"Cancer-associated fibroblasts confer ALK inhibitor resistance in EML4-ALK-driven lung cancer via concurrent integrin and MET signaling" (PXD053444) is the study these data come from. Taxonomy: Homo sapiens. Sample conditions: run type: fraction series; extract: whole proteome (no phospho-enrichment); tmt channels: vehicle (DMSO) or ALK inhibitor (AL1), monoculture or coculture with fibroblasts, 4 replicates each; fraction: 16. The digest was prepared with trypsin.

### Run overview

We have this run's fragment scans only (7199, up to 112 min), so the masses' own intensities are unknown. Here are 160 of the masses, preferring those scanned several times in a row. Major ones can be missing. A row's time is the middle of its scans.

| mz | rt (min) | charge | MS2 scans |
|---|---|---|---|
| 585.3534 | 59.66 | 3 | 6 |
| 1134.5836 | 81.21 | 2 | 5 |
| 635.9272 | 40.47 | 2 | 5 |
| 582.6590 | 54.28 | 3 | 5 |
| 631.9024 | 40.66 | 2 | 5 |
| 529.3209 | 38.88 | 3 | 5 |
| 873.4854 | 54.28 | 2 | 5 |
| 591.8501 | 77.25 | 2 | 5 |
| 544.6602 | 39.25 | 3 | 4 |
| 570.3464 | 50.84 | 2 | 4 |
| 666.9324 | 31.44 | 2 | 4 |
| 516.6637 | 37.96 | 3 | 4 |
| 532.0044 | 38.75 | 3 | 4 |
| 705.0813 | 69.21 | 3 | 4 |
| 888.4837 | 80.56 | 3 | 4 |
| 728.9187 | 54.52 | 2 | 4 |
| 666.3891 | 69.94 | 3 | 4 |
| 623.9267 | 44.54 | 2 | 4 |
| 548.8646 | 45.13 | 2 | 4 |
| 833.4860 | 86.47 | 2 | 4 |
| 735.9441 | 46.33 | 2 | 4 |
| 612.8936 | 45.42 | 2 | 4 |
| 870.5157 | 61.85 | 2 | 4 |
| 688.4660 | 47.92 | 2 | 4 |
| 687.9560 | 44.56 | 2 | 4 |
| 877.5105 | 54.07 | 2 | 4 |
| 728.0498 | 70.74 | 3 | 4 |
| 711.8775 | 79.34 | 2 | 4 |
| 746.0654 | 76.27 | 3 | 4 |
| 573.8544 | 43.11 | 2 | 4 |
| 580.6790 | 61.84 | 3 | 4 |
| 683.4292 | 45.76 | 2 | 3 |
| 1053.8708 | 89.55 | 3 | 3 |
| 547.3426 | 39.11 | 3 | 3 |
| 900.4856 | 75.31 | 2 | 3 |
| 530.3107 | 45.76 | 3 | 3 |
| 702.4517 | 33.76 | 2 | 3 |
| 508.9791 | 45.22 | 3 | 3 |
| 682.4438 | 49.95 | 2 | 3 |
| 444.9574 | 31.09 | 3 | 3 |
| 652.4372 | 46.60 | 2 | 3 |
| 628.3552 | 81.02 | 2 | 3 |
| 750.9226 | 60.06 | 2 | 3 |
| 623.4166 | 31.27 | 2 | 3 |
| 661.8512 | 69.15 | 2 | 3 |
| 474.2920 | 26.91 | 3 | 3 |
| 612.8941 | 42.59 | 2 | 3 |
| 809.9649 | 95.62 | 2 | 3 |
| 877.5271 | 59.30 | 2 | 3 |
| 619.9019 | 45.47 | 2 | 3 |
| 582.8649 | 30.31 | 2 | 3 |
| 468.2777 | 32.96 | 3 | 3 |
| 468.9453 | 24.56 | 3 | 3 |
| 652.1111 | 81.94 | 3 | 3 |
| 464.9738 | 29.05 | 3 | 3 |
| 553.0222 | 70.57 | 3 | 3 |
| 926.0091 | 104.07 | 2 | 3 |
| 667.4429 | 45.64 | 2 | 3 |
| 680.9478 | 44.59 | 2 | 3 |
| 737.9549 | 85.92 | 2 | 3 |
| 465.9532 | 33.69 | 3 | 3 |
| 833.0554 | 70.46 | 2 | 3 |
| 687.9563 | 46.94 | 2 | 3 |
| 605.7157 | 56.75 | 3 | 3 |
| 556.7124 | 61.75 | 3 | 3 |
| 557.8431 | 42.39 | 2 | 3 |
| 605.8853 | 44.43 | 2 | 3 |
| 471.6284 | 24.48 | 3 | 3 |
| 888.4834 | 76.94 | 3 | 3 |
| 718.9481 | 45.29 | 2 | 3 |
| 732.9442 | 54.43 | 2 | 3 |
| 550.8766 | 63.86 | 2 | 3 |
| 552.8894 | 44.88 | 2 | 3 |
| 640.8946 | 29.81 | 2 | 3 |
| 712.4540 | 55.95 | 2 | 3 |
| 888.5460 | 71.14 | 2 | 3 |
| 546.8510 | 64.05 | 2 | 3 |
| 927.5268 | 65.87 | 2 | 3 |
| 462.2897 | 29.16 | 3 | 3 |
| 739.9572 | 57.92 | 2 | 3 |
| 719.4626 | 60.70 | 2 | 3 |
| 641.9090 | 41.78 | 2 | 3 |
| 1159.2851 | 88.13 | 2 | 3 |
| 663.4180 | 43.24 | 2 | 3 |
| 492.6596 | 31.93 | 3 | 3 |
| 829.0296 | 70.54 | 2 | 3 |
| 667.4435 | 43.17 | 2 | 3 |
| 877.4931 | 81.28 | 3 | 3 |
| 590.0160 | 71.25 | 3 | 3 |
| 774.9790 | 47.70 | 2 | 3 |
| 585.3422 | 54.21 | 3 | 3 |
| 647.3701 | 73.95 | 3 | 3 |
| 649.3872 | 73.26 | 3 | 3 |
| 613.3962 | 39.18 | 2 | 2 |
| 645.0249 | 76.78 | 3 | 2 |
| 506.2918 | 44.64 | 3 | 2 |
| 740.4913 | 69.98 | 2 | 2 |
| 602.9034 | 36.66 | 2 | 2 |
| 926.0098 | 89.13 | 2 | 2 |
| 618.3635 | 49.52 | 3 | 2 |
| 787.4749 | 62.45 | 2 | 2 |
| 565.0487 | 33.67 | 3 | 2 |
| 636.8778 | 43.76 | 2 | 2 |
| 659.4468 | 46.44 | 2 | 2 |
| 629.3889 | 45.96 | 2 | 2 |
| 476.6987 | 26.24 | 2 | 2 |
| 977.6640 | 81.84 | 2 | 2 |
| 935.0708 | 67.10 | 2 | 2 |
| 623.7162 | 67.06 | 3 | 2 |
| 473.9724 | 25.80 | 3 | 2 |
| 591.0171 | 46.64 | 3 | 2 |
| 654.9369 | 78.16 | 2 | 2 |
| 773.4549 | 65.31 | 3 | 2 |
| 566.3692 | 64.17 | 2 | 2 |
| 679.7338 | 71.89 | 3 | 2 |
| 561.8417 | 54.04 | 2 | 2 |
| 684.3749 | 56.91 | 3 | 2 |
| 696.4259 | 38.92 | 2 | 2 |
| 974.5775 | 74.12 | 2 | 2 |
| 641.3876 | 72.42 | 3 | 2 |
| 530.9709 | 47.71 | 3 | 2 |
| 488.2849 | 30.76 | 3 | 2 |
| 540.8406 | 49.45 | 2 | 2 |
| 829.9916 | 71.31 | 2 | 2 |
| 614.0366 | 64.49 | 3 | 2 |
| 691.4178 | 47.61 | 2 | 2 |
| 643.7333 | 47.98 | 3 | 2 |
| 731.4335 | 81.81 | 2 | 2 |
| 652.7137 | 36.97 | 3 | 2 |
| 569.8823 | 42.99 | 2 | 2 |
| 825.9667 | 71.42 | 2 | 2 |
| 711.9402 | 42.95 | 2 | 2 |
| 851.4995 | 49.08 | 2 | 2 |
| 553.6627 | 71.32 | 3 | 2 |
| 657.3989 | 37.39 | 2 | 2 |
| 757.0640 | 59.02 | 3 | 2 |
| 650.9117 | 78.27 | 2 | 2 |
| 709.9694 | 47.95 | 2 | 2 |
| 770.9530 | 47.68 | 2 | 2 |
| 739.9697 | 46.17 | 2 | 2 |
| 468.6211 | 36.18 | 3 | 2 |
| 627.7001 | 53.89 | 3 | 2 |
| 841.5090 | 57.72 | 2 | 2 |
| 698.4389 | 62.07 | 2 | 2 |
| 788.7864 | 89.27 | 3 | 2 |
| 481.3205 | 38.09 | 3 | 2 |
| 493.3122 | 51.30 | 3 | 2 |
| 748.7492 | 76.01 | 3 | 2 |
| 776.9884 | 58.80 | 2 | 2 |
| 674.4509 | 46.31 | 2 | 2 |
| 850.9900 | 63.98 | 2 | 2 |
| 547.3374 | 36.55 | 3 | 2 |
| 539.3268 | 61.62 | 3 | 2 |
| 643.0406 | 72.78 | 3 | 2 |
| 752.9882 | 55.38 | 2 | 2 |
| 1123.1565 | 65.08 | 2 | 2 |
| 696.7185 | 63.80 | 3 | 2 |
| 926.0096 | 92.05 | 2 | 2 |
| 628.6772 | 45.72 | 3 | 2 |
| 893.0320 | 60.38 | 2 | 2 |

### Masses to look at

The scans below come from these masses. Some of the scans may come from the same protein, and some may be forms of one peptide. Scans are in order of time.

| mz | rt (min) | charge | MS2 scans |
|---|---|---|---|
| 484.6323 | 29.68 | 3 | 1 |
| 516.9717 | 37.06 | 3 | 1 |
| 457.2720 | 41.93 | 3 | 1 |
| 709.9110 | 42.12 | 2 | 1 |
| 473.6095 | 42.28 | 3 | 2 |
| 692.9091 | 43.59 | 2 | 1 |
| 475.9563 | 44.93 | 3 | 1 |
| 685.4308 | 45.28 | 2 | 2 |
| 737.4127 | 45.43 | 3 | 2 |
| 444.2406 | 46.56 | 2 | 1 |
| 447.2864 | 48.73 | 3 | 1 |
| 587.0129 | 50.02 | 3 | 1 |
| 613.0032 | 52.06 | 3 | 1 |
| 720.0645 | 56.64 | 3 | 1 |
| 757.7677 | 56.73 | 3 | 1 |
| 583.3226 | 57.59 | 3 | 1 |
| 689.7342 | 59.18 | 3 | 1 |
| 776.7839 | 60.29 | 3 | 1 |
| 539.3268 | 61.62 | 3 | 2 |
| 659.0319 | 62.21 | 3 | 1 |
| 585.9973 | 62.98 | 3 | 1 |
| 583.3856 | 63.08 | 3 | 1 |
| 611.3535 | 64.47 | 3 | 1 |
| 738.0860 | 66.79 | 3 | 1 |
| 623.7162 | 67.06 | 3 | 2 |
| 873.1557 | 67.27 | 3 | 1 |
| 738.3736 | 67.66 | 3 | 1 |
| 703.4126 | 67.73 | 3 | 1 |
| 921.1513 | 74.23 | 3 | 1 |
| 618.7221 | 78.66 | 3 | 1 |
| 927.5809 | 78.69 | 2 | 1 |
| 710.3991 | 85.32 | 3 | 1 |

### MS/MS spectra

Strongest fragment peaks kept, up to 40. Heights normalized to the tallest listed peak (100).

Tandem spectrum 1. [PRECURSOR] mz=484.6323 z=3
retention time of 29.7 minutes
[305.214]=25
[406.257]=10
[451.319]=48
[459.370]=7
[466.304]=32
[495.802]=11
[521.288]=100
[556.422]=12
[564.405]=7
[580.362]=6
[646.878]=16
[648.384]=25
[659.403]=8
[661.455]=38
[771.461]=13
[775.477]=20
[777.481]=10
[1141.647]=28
Fragment ions:
tag ion	305.21
b1	406.26
y1	451.32
y5++	466.30
b2	521.29
y2	564.41
y3	661.46
Interpretation: (tmtpro)-TDNRPLK(tmtpro) [90%]; else (tmtpro)-ESGGRPIK(tmtpro) [5%]
Protein: Bromodomain adjacent to zinc finger domain protein 2A (BAZ2A, Q9UIF9)

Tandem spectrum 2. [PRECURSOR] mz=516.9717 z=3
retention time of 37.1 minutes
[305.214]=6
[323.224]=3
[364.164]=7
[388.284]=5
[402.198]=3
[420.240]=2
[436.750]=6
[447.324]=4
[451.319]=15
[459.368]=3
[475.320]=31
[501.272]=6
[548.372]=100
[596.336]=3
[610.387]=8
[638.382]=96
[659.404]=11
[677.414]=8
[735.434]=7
Fragment ions:
tag ion	305.21
int PHE	364.16
b5++	436.75
a2	447.32
y1	451.32
b2	475.32
b6++	501.27
y2	548.37
a3	610.39
b3	638.38
y3-H2O	659.40
y3	677.41
b4	735.43
Interpretation: (tmtpro)-GIYPHEPK(tmtpro) [99%]
Protein: Pescadillo homolog (PES1, O00541)

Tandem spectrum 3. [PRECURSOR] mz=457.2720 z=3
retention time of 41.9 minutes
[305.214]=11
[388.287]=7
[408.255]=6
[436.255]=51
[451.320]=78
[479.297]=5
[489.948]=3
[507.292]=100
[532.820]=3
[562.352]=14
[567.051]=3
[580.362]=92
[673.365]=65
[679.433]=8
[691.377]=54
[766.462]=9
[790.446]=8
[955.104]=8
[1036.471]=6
Fragment ions:
tag ion	305.21
a1	408.26
b1	436.26
y1	451.32
a2	479.30
b2	507.29
y2-H2O	562.35
y2	580.36
b4-H2O	673.37
y3	679.43
b4	691.38
y4	766.46
b5	790.45
Interpretation: (tmtpro)-MAPSVEK(tmtpro) [99%]
Protein: Cytoplasmic dynein 1 heavy chain 1 (DYNC1H1, Q14204)

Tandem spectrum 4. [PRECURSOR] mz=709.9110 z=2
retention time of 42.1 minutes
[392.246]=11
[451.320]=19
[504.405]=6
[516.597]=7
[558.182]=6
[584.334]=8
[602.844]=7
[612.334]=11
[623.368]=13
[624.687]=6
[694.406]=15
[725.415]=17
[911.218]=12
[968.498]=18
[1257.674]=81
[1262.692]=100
Fragment ions:
b1	392.25
y1	451.32
a3	584.33
b3	612.33
y3	623.37
y4	694.41
b4	725.42
b7	968.50
Interpretation: (tmtpro)-SGYLAGDK(tmtpro) [99%]
Protein: Moesin (MSN, P26038)

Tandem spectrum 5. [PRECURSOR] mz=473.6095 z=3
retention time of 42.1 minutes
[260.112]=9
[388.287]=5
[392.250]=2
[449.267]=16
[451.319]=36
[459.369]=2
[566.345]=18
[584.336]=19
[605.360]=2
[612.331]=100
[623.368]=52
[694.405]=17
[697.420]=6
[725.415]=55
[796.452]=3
Same neutral mass as scan 4, at another charge and at about the same time. Recurring here: that scan's b1, b3, b4, y1, y3 and y4.
Fragment ions:
b1	392.25
b2	449.27
y1	451.32
y2	566.35
a3	584.34
y3-H2O	605.36
b3	612.33
y3	623.37
y4	694.41
a4	697.42
b4	725.42
b5	796.45
Interpretation: (tmtpro)-SGYLAGDK(tmtpro) [99%]
Protein: Moesin (MSN, P26038)

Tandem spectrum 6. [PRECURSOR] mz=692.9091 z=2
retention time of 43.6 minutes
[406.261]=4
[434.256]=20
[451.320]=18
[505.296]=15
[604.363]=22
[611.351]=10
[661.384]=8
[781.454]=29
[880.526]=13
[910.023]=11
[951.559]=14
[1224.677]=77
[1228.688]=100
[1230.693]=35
Fragment ions:
a1	406.26
b1	434.26
y1	451.32
b2	505.30
b3	604.36
y2	611.35
b4	661.38
y4	781.45
y5	880.53
y6	951.56
Interpretation: (tmtpro)-EAVGLC(cam)K(tmtpro) [99%]
Protein: Beta-mannosidase (MANBA, O00462)

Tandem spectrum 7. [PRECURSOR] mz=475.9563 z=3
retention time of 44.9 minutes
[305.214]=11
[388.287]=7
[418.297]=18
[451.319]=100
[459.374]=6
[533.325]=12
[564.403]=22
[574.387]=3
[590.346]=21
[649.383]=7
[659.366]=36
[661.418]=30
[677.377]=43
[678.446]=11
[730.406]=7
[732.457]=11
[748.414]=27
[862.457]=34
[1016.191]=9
Fragment ions:
tag ion	305.21
b1	418.30
y1	451.32
b2	533.33
y2	564.40
b3	590.35
a4	649.38
b4-H2O	659.37
y3-NH3	661.42
b4	677.38
y3	678.45
b5-H2O	730.41
y4-NH3	732.46
b5	748.41
b6	862.46
Interpretation: (tmtpro)-IDGSANLK(tmtpro) [99%]
Protein: Sodium/potassium-transporting ATPase subunit beta-3 (ATP1B3, P54709)

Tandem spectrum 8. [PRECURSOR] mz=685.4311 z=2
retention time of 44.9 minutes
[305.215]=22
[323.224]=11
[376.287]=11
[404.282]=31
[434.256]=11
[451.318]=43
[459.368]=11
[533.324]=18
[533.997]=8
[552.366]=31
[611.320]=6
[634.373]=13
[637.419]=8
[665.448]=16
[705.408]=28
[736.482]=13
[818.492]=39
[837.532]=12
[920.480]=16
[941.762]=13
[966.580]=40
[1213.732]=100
Fragment ions:
tag ion	305.22
a1	376.29
b1	404.28
y1	451.32
b2	533.32
y2	552.37
b3	634.37
y3	665.45
b4	705.41
y4	736.48
b5	818.49
y5	837.53
y6	966.58
Interpretation: (tmtpro)-VETAITK(tmtpro) [99%]
Protein: WD repeat-containing protein 43 (WDR43, Q15061)

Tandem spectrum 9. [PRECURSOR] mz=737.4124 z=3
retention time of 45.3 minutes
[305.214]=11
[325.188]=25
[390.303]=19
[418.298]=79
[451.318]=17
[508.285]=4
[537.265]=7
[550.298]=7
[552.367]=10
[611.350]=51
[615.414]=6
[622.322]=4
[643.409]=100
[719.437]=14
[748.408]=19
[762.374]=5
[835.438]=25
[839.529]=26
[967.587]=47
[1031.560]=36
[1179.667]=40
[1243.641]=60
Fragment ions:
tag ion	305.21
int QPV	325.19
a1	390.30
b1	418.30
y1	451.32
int PVQPD	537.27
int PQPVQ	550.30
y2	611.35
a3	615.41
y8++	622.32
b3	643.41
y3	748.41
y4	835.44
b5	839.53
b6	967.59
y6	1031.56
b8	1179.67
y8	1243.64
Interpretation: (tmtpro)-LPQPVQPDPVSHC(cam)K(tmtpro) [99%]
Protein: Integrin beta-1 (ITGB1, P05556)

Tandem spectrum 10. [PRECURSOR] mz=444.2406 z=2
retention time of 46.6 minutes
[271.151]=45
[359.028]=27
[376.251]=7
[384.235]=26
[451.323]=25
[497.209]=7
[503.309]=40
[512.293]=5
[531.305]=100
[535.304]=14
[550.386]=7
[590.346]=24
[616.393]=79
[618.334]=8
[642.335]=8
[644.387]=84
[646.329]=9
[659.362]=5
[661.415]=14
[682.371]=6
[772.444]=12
Fragment ions: none
Interpretation: unknown

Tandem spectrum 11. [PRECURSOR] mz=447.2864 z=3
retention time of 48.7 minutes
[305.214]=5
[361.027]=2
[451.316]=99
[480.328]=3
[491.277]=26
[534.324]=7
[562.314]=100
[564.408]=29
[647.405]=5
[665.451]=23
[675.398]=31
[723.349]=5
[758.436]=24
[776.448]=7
Fragment ions:
tag ion	305.21
y1	451.32
b2	491.28
a3	534.32
b3	562.31
y2	564.41
a4	647.41
y3	665.45
b4	675.40
b5-H2O	758.44
b5	776.45
Interpretation: (tmtpro)-DAAITLK(tmtpro) [99%]
Protein: Rho GTPase-activating protein 1 (ARHGAP1, Q07960)

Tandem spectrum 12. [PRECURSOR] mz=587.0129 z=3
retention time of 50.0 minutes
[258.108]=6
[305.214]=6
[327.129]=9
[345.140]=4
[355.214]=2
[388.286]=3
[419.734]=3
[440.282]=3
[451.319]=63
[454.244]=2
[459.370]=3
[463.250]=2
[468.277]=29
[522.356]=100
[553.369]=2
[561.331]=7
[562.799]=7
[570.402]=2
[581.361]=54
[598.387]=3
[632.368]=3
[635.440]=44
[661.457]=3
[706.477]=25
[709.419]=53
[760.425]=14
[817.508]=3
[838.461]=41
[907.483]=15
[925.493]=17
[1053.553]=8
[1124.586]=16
Fragment ions:
int QE	258.11
tag ion	305.21
int QES-H2O	327.13
int QES	345.14
a1	440.28
y1	451.32
b1	468.28
y2	522.36
a2	553.37
b2	581.36
y3	635.44
y4	706.48
b3	709.42
y5-NH3	817.51
b4	838.46
b5-H2O	907.48
b5	925.49
b6	1053.55
b7	1124.59
Interpretation: (tmtpro)-YIQESQALAK(tmtpro) [99%]
Protein: Alpha-fetoprotein (AFP, P02771)

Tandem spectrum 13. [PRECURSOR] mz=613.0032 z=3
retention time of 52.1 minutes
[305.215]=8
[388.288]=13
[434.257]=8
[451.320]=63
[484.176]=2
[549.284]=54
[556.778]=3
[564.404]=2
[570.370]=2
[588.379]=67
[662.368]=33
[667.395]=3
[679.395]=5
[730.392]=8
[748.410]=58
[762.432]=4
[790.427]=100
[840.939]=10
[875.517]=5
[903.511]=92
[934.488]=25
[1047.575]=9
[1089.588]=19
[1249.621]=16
Fragment ions:
tag ion	305.22
b1	434.26
y1	451.32
int WC(cam)H	484.18
b2	549.28
y2-H2O	570.37
y2	588.38
b3	662.37
y3	748.41
a4	762.43
b4	790.43
a5	875.52
b5	903.51
y4	934.49
y5	1047.58
b6	1089.59
b7	1249.62
Interpretation: (tmtpro)-EDLQLWC(cam)HK(tmtpro) [99%]
Protein: Lysocardiolipin acyltransferase 1 (LCLAT1, Q6UWP7)

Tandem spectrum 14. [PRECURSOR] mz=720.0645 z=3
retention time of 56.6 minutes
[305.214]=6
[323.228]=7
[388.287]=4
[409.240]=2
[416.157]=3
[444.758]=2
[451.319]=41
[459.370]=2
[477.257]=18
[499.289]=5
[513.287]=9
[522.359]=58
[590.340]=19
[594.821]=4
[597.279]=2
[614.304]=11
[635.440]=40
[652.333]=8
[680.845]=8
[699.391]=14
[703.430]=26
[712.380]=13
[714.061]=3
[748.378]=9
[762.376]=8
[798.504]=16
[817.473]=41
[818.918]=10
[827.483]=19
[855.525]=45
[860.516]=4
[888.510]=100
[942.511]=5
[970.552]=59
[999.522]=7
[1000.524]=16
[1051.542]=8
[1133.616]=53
Fragment ions:
tag ion	305.21
int HYD	416.16
y1	451.32
b2	477.26
b7++	513.29
y2	522.36
b8++	594.82
y3	635.44
b9++	652.33
b10++	680.85
b4	703.43
prec-H2O+++	714.06
b11++	762.38
y4	798.50
b5	817.47
b12++	818.92
y5	855.53
a6	860.52
b6	888.51
y6	970.55
y7	1133.62
Interpretation: (tmtpro)-GDLLNAHYDGYLAK(tmtpro) [99%]
Protein: Peptidyl-prolyl cis-trans isomerase FKBP7 (FKBP7, Q9Y680)

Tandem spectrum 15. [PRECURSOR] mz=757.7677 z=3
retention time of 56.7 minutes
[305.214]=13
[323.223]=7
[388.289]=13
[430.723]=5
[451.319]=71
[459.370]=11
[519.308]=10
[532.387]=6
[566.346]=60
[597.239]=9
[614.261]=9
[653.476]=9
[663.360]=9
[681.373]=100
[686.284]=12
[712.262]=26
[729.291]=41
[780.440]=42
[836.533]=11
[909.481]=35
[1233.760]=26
Fragment ions:
tag ion	305.21
y1	451.32
a2	532.39
y2	566.35
y3-H2O	663.36
y3	681.37
y4	780.44
b4	836.53
y5	909.48
b9	1233.76
Interpretation: (tmtpro)-RVLYVGGLAEEVDDK(tmtpro) [99%]
Protein: Peptidyl-prolyl cis-trans isomerase E (PPIE, Q9UNP9)

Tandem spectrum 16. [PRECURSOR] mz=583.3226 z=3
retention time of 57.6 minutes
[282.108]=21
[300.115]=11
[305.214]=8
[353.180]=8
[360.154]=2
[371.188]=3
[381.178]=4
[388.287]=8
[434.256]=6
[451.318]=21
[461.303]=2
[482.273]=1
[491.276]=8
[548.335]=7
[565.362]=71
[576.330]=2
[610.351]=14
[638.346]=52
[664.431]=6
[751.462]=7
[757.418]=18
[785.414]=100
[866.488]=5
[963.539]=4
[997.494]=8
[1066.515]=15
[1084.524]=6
Fragment ions:
tag ion	305.21
int FPD	360.15
b1	434.26
y1	451.32
y6++	482.27
b2	491.28
y2-NH3	548.34
y2	565.36
a3	610.35
b3	638.35
y3	664.43
y4	751.46
a4	757.42
b4	785.41
y5	866.49
y6	963.54
b6	997.49
b7-H2O	1066.52
b7	1084.52
Interpretation: (tmtpro)-Q(deam)GFFPDSVNK(tmtpro) [99%]
Protein: Apolipoprotein B-100 (APOB, P04114)

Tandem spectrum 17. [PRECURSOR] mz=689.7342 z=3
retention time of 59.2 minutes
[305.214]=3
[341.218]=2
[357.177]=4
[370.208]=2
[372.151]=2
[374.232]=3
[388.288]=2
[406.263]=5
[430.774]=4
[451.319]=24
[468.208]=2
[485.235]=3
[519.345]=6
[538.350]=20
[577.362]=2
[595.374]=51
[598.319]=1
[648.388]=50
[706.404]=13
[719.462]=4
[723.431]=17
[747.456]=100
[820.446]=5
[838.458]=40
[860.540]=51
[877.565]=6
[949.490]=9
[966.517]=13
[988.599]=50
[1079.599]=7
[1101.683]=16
Fragment ions:
tag ion	305.21
int VLQ	341.22
int LQD	357.18
int QLQ	370.21
int QDQ	372.15
b1	406.26
y1	451.32
int QLQD	485.24
b2	519.35
y2	538.35
y3-H2O	577.36
y3	595.37
b3	648.39
y4-NH3	706.40
a4	719.46
y4	723.43
b4	747.46
y5-H2O	820.45
y5	838.46
b5	860.54
y6-NH3	949.49
y6	966.52
b6	988.60
y7	1079.60
b7	1101.68
Interpretation: (tmtpro)-TIEVLQLQDQGSK(tmtpro) [99%]
Protein: Large ribosomal subunit protein mL48 (MRPL48, Q96GC5)

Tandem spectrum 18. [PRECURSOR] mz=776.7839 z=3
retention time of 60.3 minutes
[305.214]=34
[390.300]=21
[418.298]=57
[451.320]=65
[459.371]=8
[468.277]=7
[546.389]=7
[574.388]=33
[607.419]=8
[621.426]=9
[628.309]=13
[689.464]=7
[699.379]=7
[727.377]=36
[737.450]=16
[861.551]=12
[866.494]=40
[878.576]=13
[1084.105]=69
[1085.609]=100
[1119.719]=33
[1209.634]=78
Fragment ions:
tag ion	305.21
a1	390.30
b1	418.30
y1	451.32
a3	546.39
b3	574.39
y2	607.42
y3-NH3	689.46
b4	737.45
y5-NH3	861.55
b5	866.49
y5	878.58
y7	1119.72
b8	1209.63
Interpretation: (tmtpro)-LGVYEVEDQITAVRK(tmtpro) [99%]
Protein: Prolyl endopeptidase FAP (FAP, Q12884)

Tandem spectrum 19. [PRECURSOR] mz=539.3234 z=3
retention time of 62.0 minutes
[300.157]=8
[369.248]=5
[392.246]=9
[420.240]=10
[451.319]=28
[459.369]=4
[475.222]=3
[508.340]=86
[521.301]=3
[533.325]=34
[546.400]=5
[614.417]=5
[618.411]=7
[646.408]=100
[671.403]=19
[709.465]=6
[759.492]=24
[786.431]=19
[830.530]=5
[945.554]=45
Fragment ions:
int LAD	300.16
a1	392.25
b1	420.24
y1	451.32
y2	508.34
b2	533.33
a3	618.41
b3	646.41
y3	671.40
b4	759.49
y4	786.43
b5	830.53
b6	945.55
Interpretation: (tmtpro)-DLILADYGK(tmtpro) [99%]
Protein: Pre-mRNA-processing-splicing factor 8 (PRPF8, Q6P2Q9)

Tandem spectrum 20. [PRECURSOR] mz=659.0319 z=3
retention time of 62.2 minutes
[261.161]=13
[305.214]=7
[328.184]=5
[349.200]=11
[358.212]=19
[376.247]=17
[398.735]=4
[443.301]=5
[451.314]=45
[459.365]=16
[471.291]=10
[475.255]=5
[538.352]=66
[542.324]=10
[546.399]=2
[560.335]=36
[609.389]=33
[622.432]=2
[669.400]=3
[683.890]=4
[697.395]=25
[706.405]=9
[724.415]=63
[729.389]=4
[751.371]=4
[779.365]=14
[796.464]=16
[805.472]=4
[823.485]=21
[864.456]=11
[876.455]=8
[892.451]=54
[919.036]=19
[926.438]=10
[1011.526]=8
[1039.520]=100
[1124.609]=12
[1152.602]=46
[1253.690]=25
Fragment ions:
int IF	261.16
tag ion	305.21
int LVD	328.18
y1	451.31
int FLVD	475.26
y2	538.35
y7++	542.32
y3	609.39
y4-H2O	706.41
y4	724.42
a7	751.37
b7	779.37
y5-H2O	805.47
y5	823.49
a8	864.46
b8	892.45
a9	1011.53
b9	1039.52
a10	1124.61
b10	1152.60
Interpretation: YSGRDSLIFLVDASK(tmtpro) [99%]
Protein: X-ray repair cross-complementing protein 6 (XRCC6, P12956)

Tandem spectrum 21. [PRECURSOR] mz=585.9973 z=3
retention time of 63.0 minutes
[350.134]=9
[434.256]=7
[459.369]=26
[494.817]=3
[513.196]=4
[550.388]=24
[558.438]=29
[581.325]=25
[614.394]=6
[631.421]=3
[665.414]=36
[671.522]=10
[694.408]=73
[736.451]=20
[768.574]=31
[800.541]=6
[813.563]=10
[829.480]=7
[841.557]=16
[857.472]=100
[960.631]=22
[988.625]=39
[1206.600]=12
Fragment ions:
int YAD	350.13
b1	434.26
int YYAD	513.20
y2	550.39
b2	581.33
y3	665.41
b3	694.41
y4	736.45
a4	829.48
b4	857.47
b7	1206.60
Interpretation: (tmtpro)-EFIYYADVK(tmtpro) [99%]
Protein: Ras-related protein Rab-9A (RAB9A, P51151) (or a close relative)

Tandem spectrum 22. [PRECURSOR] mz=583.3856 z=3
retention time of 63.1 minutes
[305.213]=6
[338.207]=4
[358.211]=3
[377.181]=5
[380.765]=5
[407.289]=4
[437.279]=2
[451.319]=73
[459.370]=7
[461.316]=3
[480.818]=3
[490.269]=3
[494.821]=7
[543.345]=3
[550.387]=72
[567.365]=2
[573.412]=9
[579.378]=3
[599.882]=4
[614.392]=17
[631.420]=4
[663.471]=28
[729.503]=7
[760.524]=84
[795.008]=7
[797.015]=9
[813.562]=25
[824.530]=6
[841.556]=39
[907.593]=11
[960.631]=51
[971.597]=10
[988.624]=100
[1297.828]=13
Fragment ions:
tag ion	305.21
int PLF	358.21
y4++	380.77
y1	451.32
b1	461.32
b6++	494.82
b7++	543.35
y2	550.39
b8++	599.88
b3-NH3	614.39
b3	631.42
y3	663.47
y4	760.52
a5	813.56
b5-NH3	824.53
b5	841.56
y5	907.59
a6	960.63
b6-NH3	971.60
b6	988.62
b9	1297.83
Interpretation: (tmtpro)-RGLPLFPLVK(tmtpro) [99%]
Protein: Insulin-degrading enzyme (IDE, P14735)

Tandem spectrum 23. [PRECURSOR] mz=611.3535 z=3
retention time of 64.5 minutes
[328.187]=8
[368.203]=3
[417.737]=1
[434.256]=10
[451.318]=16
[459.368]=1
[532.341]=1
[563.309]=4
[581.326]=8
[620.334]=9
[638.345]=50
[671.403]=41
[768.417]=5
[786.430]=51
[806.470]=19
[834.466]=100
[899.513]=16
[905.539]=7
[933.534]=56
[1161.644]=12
Fragment ions:
int VID	328.19
b1	434.26
y1	451.32
b2-H2O	563.31
b2	581.33
b3-H2O	620.33
b3	638.35
y3	671.40
y4-H2O	768.42
y4	786.43
a5	806.47
b5	834.47
y5	899.51
a6	905.54
b6	933.53
b8	1161.64
Interpretation: (tmtpro)-EFGPVVIDYGK(tmtpro) [99%]
Protein: Cytoplasmic dynein 1 heavy chain 1 (DYNC1H1, Q14204)

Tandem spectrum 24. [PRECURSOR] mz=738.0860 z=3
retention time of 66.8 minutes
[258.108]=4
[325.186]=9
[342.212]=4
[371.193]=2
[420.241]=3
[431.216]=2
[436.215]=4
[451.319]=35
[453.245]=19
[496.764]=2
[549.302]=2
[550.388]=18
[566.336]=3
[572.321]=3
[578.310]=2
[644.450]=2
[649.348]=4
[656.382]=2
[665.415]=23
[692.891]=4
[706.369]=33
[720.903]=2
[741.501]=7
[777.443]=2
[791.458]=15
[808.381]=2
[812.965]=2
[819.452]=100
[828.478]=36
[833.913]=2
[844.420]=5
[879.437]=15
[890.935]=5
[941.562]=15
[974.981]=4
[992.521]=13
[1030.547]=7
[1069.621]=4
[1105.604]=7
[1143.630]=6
Fragment ions:
int IPN	325.19
b1	420.24
y1	451.32
int PNLQ	453.25
y2	550.39
b3	578.31
b4	649.35
y3	665.42
b5	706.37
a6	791.46
b6	819.45
y4	828.48
y5	941.56
b8	1030.55
y6	1069.62
b9	1143.63
Interpretation: (tmtpro)-DGTAGIPNLQLYDVK(tmtpro) [99%]
Protein: Eukaryotic translation initiation factor 2A (EIF2A, Q9BY44)

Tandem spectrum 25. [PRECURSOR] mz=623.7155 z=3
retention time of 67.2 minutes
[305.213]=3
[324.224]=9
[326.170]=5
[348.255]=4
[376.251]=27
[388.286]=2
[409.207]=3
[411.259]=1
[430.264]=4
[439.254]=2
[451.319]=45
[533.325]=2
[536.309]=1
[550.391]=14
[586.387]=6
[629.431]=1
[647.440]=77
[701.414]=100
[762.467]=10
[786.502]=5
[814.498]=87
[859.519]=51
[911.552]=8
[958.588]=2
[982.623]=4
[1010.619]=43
Fragment ions:
tag ion	305.21
y3++	324.22
int PLD	326.17
a1	348.26
b1	376.25
int PVPD	409.21
y5++	430.26
int PLDI	439.25
y1	451.32
int PLDIP	536.31
y2	550.39
b3	586.39
y3-H2O	629.43
y3	647.44
b4	701.41
y4	762.47
a5	786.50
b5	814.50
y5	859.52
b6	911.55
y6	958.59
a7	982.62
b7	1010.62
Interpretation: (tmtpro)-APLDIPVPDPVK(tmtpro) [99%]
Protein: Proteasome activator complex subunit 1 (PSME1, Q06323)

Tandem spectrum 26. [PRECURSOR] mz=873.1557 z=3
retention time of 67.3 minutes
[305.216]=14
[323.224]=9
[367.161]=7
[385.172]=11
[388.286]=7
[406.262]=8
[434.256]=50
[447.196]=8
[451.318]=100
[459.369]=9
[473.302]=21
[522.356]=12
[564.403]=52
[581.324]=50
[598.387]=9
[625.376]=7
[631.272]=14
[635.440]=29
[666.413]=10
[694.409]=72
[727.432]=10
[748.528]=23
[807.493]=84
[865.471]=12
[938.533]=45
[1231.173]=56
Fragment ions: none
Interpretation: unknown

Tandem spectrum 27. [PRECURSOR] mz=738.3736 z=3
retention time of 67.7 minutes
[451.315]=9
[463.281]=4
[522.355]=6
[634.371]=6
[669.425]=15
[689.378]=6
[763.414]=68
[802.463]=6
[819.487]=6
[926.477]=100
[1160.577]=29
Fragment ions:
y1	451.32
b3	634.37
b4	763.41
b5	926.48
b7	1160.58
Interpretation: (tmtpro)-ISEEYFSQTDEEK(tmtpro) [90%]
Protein: High affinity cAMP-specific and IBMX-insensitive 3',5'-cyclic phosphodiesterase 8A (PDE8A, O60658)

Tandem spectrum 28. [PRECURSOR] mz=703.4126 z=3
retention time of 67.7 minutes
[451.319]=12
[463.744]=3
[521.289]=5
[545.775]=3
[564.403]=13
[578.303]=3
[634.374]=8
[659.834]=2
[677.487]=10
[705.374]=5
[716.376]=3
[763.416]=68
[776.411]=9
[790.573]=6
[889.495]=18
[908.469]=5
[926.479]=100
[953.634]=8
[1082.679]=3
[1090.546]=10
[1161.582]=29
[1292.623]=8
Fragment ions:
y1	451.32
y2	564.40
b8++	578.30
b9++	659.83
y3	677.49
b4	705.37
b10++	716.38
b5	776.41
y4	790.57
b6	889.50
y5	953.63
y6	1082.68
Interpretation: (tmtpro)-ADVDAIHEYLLLK(tmtpro) [99%]
Protein: Probable ATP-dependent RNA helicase DDX41 (DDX41, Q9UJV9)

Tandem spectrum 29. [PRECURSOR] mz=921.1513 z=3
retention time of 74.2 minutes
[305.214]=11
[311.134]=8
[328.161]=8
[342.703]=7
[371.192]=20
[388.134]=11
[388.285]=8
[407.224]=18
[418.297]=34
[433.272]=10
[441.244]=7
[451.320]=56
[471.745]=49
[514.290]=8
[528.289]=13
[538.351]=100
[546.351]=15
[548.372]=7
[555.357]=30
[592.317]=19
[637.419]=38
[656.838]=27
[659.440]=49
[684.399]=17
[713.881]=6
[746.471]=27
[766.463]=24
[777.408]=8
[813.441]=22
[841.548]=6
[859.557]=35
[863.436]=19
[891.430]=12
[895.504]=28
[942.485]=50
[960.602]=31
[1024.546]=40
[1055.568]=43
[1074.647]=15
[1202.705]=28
Fragment ions:
tag ion	305.21
int EEE	388.13
b1	433.27
y1	451.32
y2	538.35
b2	546.35
y3	637.42
b3	659.44
b4	746.47
y4	766.46
b5-H2O	841.55
b5	859.56
y5	895.50
b6	960.60
y6	1024.55
b7	1074.65
b8	1202.71
Interpretation: (tmtpro)-QLLSLTNQC(cam)FDIEEEVSK(tmtpro) [90%]
Protein: Serine/threonine-protein kinase TBK1 (TBK1, Q9UHD2)

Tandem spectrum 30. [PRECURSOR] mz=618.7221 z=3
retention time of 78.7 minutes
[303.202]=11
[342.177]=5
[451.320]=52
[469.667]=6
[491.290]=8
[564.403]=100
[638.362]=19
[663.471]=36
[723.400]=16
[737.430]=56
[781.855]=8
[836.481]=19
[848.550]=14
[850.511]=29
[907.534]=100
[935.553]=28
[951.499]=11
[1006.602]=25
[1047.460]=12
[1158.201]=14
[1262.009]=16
Fragment ions:
int GVGQ	342.18
y1	451.32
b1	491.29
y2	564.40
b2	638.36
y3	663.47
b3	737.43
y5	848.55
b4	850.51
b5	907.53
b6	1006.60
Interpretation: (tmtpro)-WFVLGVGQVIK(tmtpro) [99%]
Protein: Peptidyl-prolyl cis-trans isomerase FKBP7 (FKBP7, Q9Y680)

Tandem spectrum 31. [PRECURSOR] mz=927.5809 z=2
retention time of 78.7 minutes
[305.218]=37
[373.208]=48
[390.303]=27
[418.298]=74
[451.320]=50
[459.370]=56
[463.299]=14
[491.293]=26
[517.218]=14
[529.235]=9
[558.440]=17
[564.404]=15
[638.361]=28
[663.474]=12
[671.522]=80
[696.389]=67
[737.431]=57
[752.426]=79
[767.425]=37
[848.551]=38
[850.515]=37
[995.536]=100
The same neutral mass as scan 30, in a different charge state and at about the same time. Recurring here: that scan's b1, b2, b3, b4, y1, y2, y3 and y5.
Fragment ions:
y1	451.32
a1	463.30
b1	491.29
y2	564.40
b2	638.36
y3	663.47
b3	737.43
y5	848.55
b4	850.52
Interpretation: (tmtpro)-WFVLGVGQVIK(tmtpro) [99%]
Protein: Peptidyl-prolyl cis-trans isomerase FKBP7 (FKBP7, Q9Y680)

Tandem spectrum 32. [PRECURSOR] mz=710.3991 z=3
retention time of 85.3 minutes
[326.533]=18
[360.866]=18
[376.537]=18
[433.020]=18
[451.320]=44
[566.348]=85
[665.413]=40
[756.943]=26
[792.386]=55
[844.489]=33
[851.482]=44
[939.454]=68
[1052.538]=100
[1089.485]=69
Fragment ions:
y1	451.32
y2	566.35
y3	665.41
b4	792.39
y5	851.48
b5	939.45
b6	1052.54
Interpretation: (tmtpro)-DEGWFLILGEVDK(tmtpro) [99%]
Protein: Activating signal cointegrator 1 complex subunit 3 (ASCC3, Q8N3C0)

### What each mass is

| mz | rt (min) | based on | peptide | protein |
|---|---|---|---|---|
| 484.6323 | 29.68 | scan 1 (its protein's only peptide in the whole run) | (tmtpro)-TDNRPLK(tmtpro) | BAZ2A (rests on one peptide) |
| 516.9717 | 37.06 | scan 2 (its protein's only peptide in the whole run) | (tmtpro)-GIYPHEPK(tmtpro) | PES1 (rests on one peptide) |
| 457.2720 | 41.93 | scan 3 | (tmtpro)-MAPSVEK(tmtpro) | DYNC1H1 |
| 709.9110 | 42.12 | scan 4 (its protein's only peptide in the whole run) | (tmtpro)-SGYLAGDK(tmtpro) | MSN (rests on one peptide) |
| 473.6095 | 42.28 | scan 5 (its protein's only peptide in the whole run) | (tmtpro)-SGYLAGDK(tmtpro) | MSN (rests on one peptide) |
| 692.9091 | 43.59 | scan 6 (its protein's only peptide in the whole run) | (tmtpro)-EAVGLC(cam)K(tmtpro) | MANBA (rests on one peptide) |
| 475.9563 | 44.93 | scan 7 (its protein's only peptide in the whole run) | (tmtpro)-IDGSANLK(tmtpro) | ATP1B3 (rests on one peptide) |
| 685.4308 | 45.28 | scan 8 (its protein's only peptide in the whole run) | (tmtpro)-VETAITK(tmtpro) | WDR43 (rests on one peptide) |
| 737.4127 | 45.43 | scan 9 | (tmtpro)-LPQPVQPDPVSHC(cam)K(tmtpro) | ITGB1 |
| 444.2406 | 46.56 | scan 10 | not assigned | - |
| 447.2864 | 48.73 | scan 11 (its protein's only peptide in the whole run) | (tmtpro)-DAAITLK(tmtpro) | ARHGAP1 (rests on one peptide) |
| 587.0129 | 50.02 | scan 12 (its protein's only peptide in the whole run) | (tmtpro)-YIQESQALAK(tmtpro) | AFP (rests on one peptide) |
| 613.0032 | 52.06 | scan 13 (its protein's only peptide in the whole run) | (tmtpro)-EDLQLWC(cam)HK(tmtpro) | LCLAT1 (rests on one peptide) |
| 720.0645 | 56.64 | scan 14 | (tmtpro)-GDLLNAHYDGYLAK(tmtpro) | FKBP7 |
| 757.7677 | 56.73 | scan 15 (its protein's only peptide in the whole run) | (tmtpro)-RVLYVGGLAEEVDDK(tmtpro) | PPIE (rests on one peptide) |
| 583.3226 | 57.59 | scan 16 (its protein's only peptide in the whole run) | (tmtpro)-Q(deam)GFFPDSVNK(tmtpro) | APOB (rests on one peptide) |
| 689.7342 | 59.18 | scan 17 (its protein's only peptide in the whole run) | (tmtpro)-TIEVLQLQDQGSK(tmtpro) | MRPL48 (rests on one peptide) |
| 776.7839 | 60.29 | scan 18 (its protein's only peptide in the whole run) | (tmtpro)-LGVYEVEDQITAVRK(tmtpro) | FAP (rests on one peptide) |
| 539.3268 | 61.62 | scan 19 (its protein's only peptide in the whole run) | (tmtpro)-DLILADYGK(tmtpro) | PRPF8 (rests on one peptide) |
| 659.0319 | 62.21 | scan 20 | YSGRDSLIFLVDASK(tmtpro) | XRCC6 |
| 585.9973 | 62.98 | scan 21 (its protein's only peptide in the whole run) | (tmtpro)-EFIYYADVK(tmtpro) | RAB9A (or a close relative) (rests on one peptide) |
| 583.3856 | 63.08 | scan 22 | (tmtpro)-RGLPLFPLVK(tmtpro) | IDE |
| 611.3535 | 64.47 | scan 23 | (tmtpro)-EFGPVVIDYGK(tmtpro) | DYNC1H1 |
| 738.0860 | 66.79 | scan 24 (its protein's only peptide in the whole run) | (tmtpro)-DGTAGIPNLQLYDVK(tmtpro) | EIF2A (rests on one peptide) |
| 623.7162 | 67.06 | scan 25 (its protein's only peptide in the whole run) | (tmtpro)-APLDIPVPDPVK(tmtpro) | PSME1 (rests on one peptide) |
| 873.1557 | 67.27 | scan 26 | not assigned | - |
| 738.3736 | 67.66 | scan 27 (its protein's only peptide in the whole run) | (tmtpro)-ISEEYFSQTDEEK(tmtpro) | PDE8A (rests on one peptide) |
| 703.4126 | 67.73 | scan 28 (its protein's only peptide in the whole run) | (tmtpro)-ADVDAIHEYLLLK(tmtpro) | DDX41 (rests on one peptide) |
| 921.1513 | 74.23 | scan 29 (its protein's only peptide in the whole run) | (tmtpro)-QLLSLTNQC(cam)FDIEEEVSK(tmtpro) | TBK1 (rests on one peptide) |
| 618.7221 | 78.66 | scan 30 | (tmtpro)-WFVLGVGQVIK(tmtpro) | FKBP7 |
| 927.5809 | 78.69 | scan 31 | (tmtpro)-WFVLGVGQVIK(tmtpro) | FKBP7 |
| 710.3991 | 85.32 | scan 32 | (tmtpro)-DEGWFLILGEVDK(tmtpro) | ASCC3 |

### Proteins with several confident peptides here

- Scans 3 and 23: 2 peptides of Cytoplasmic dynein 1 heavy chain 1 (DYNC1H1, Q14204). These scans cover residues 178-184 and 1101-1111 of its 4646 residues.
- Scans 14, 30 and 31: 2 peptides of Peptidyl-prolyl cis-trans isomerase FKBP7 (FKBP7, Q9Y680). These scans cover residues 53-66 and 84-94 of its 222 residues.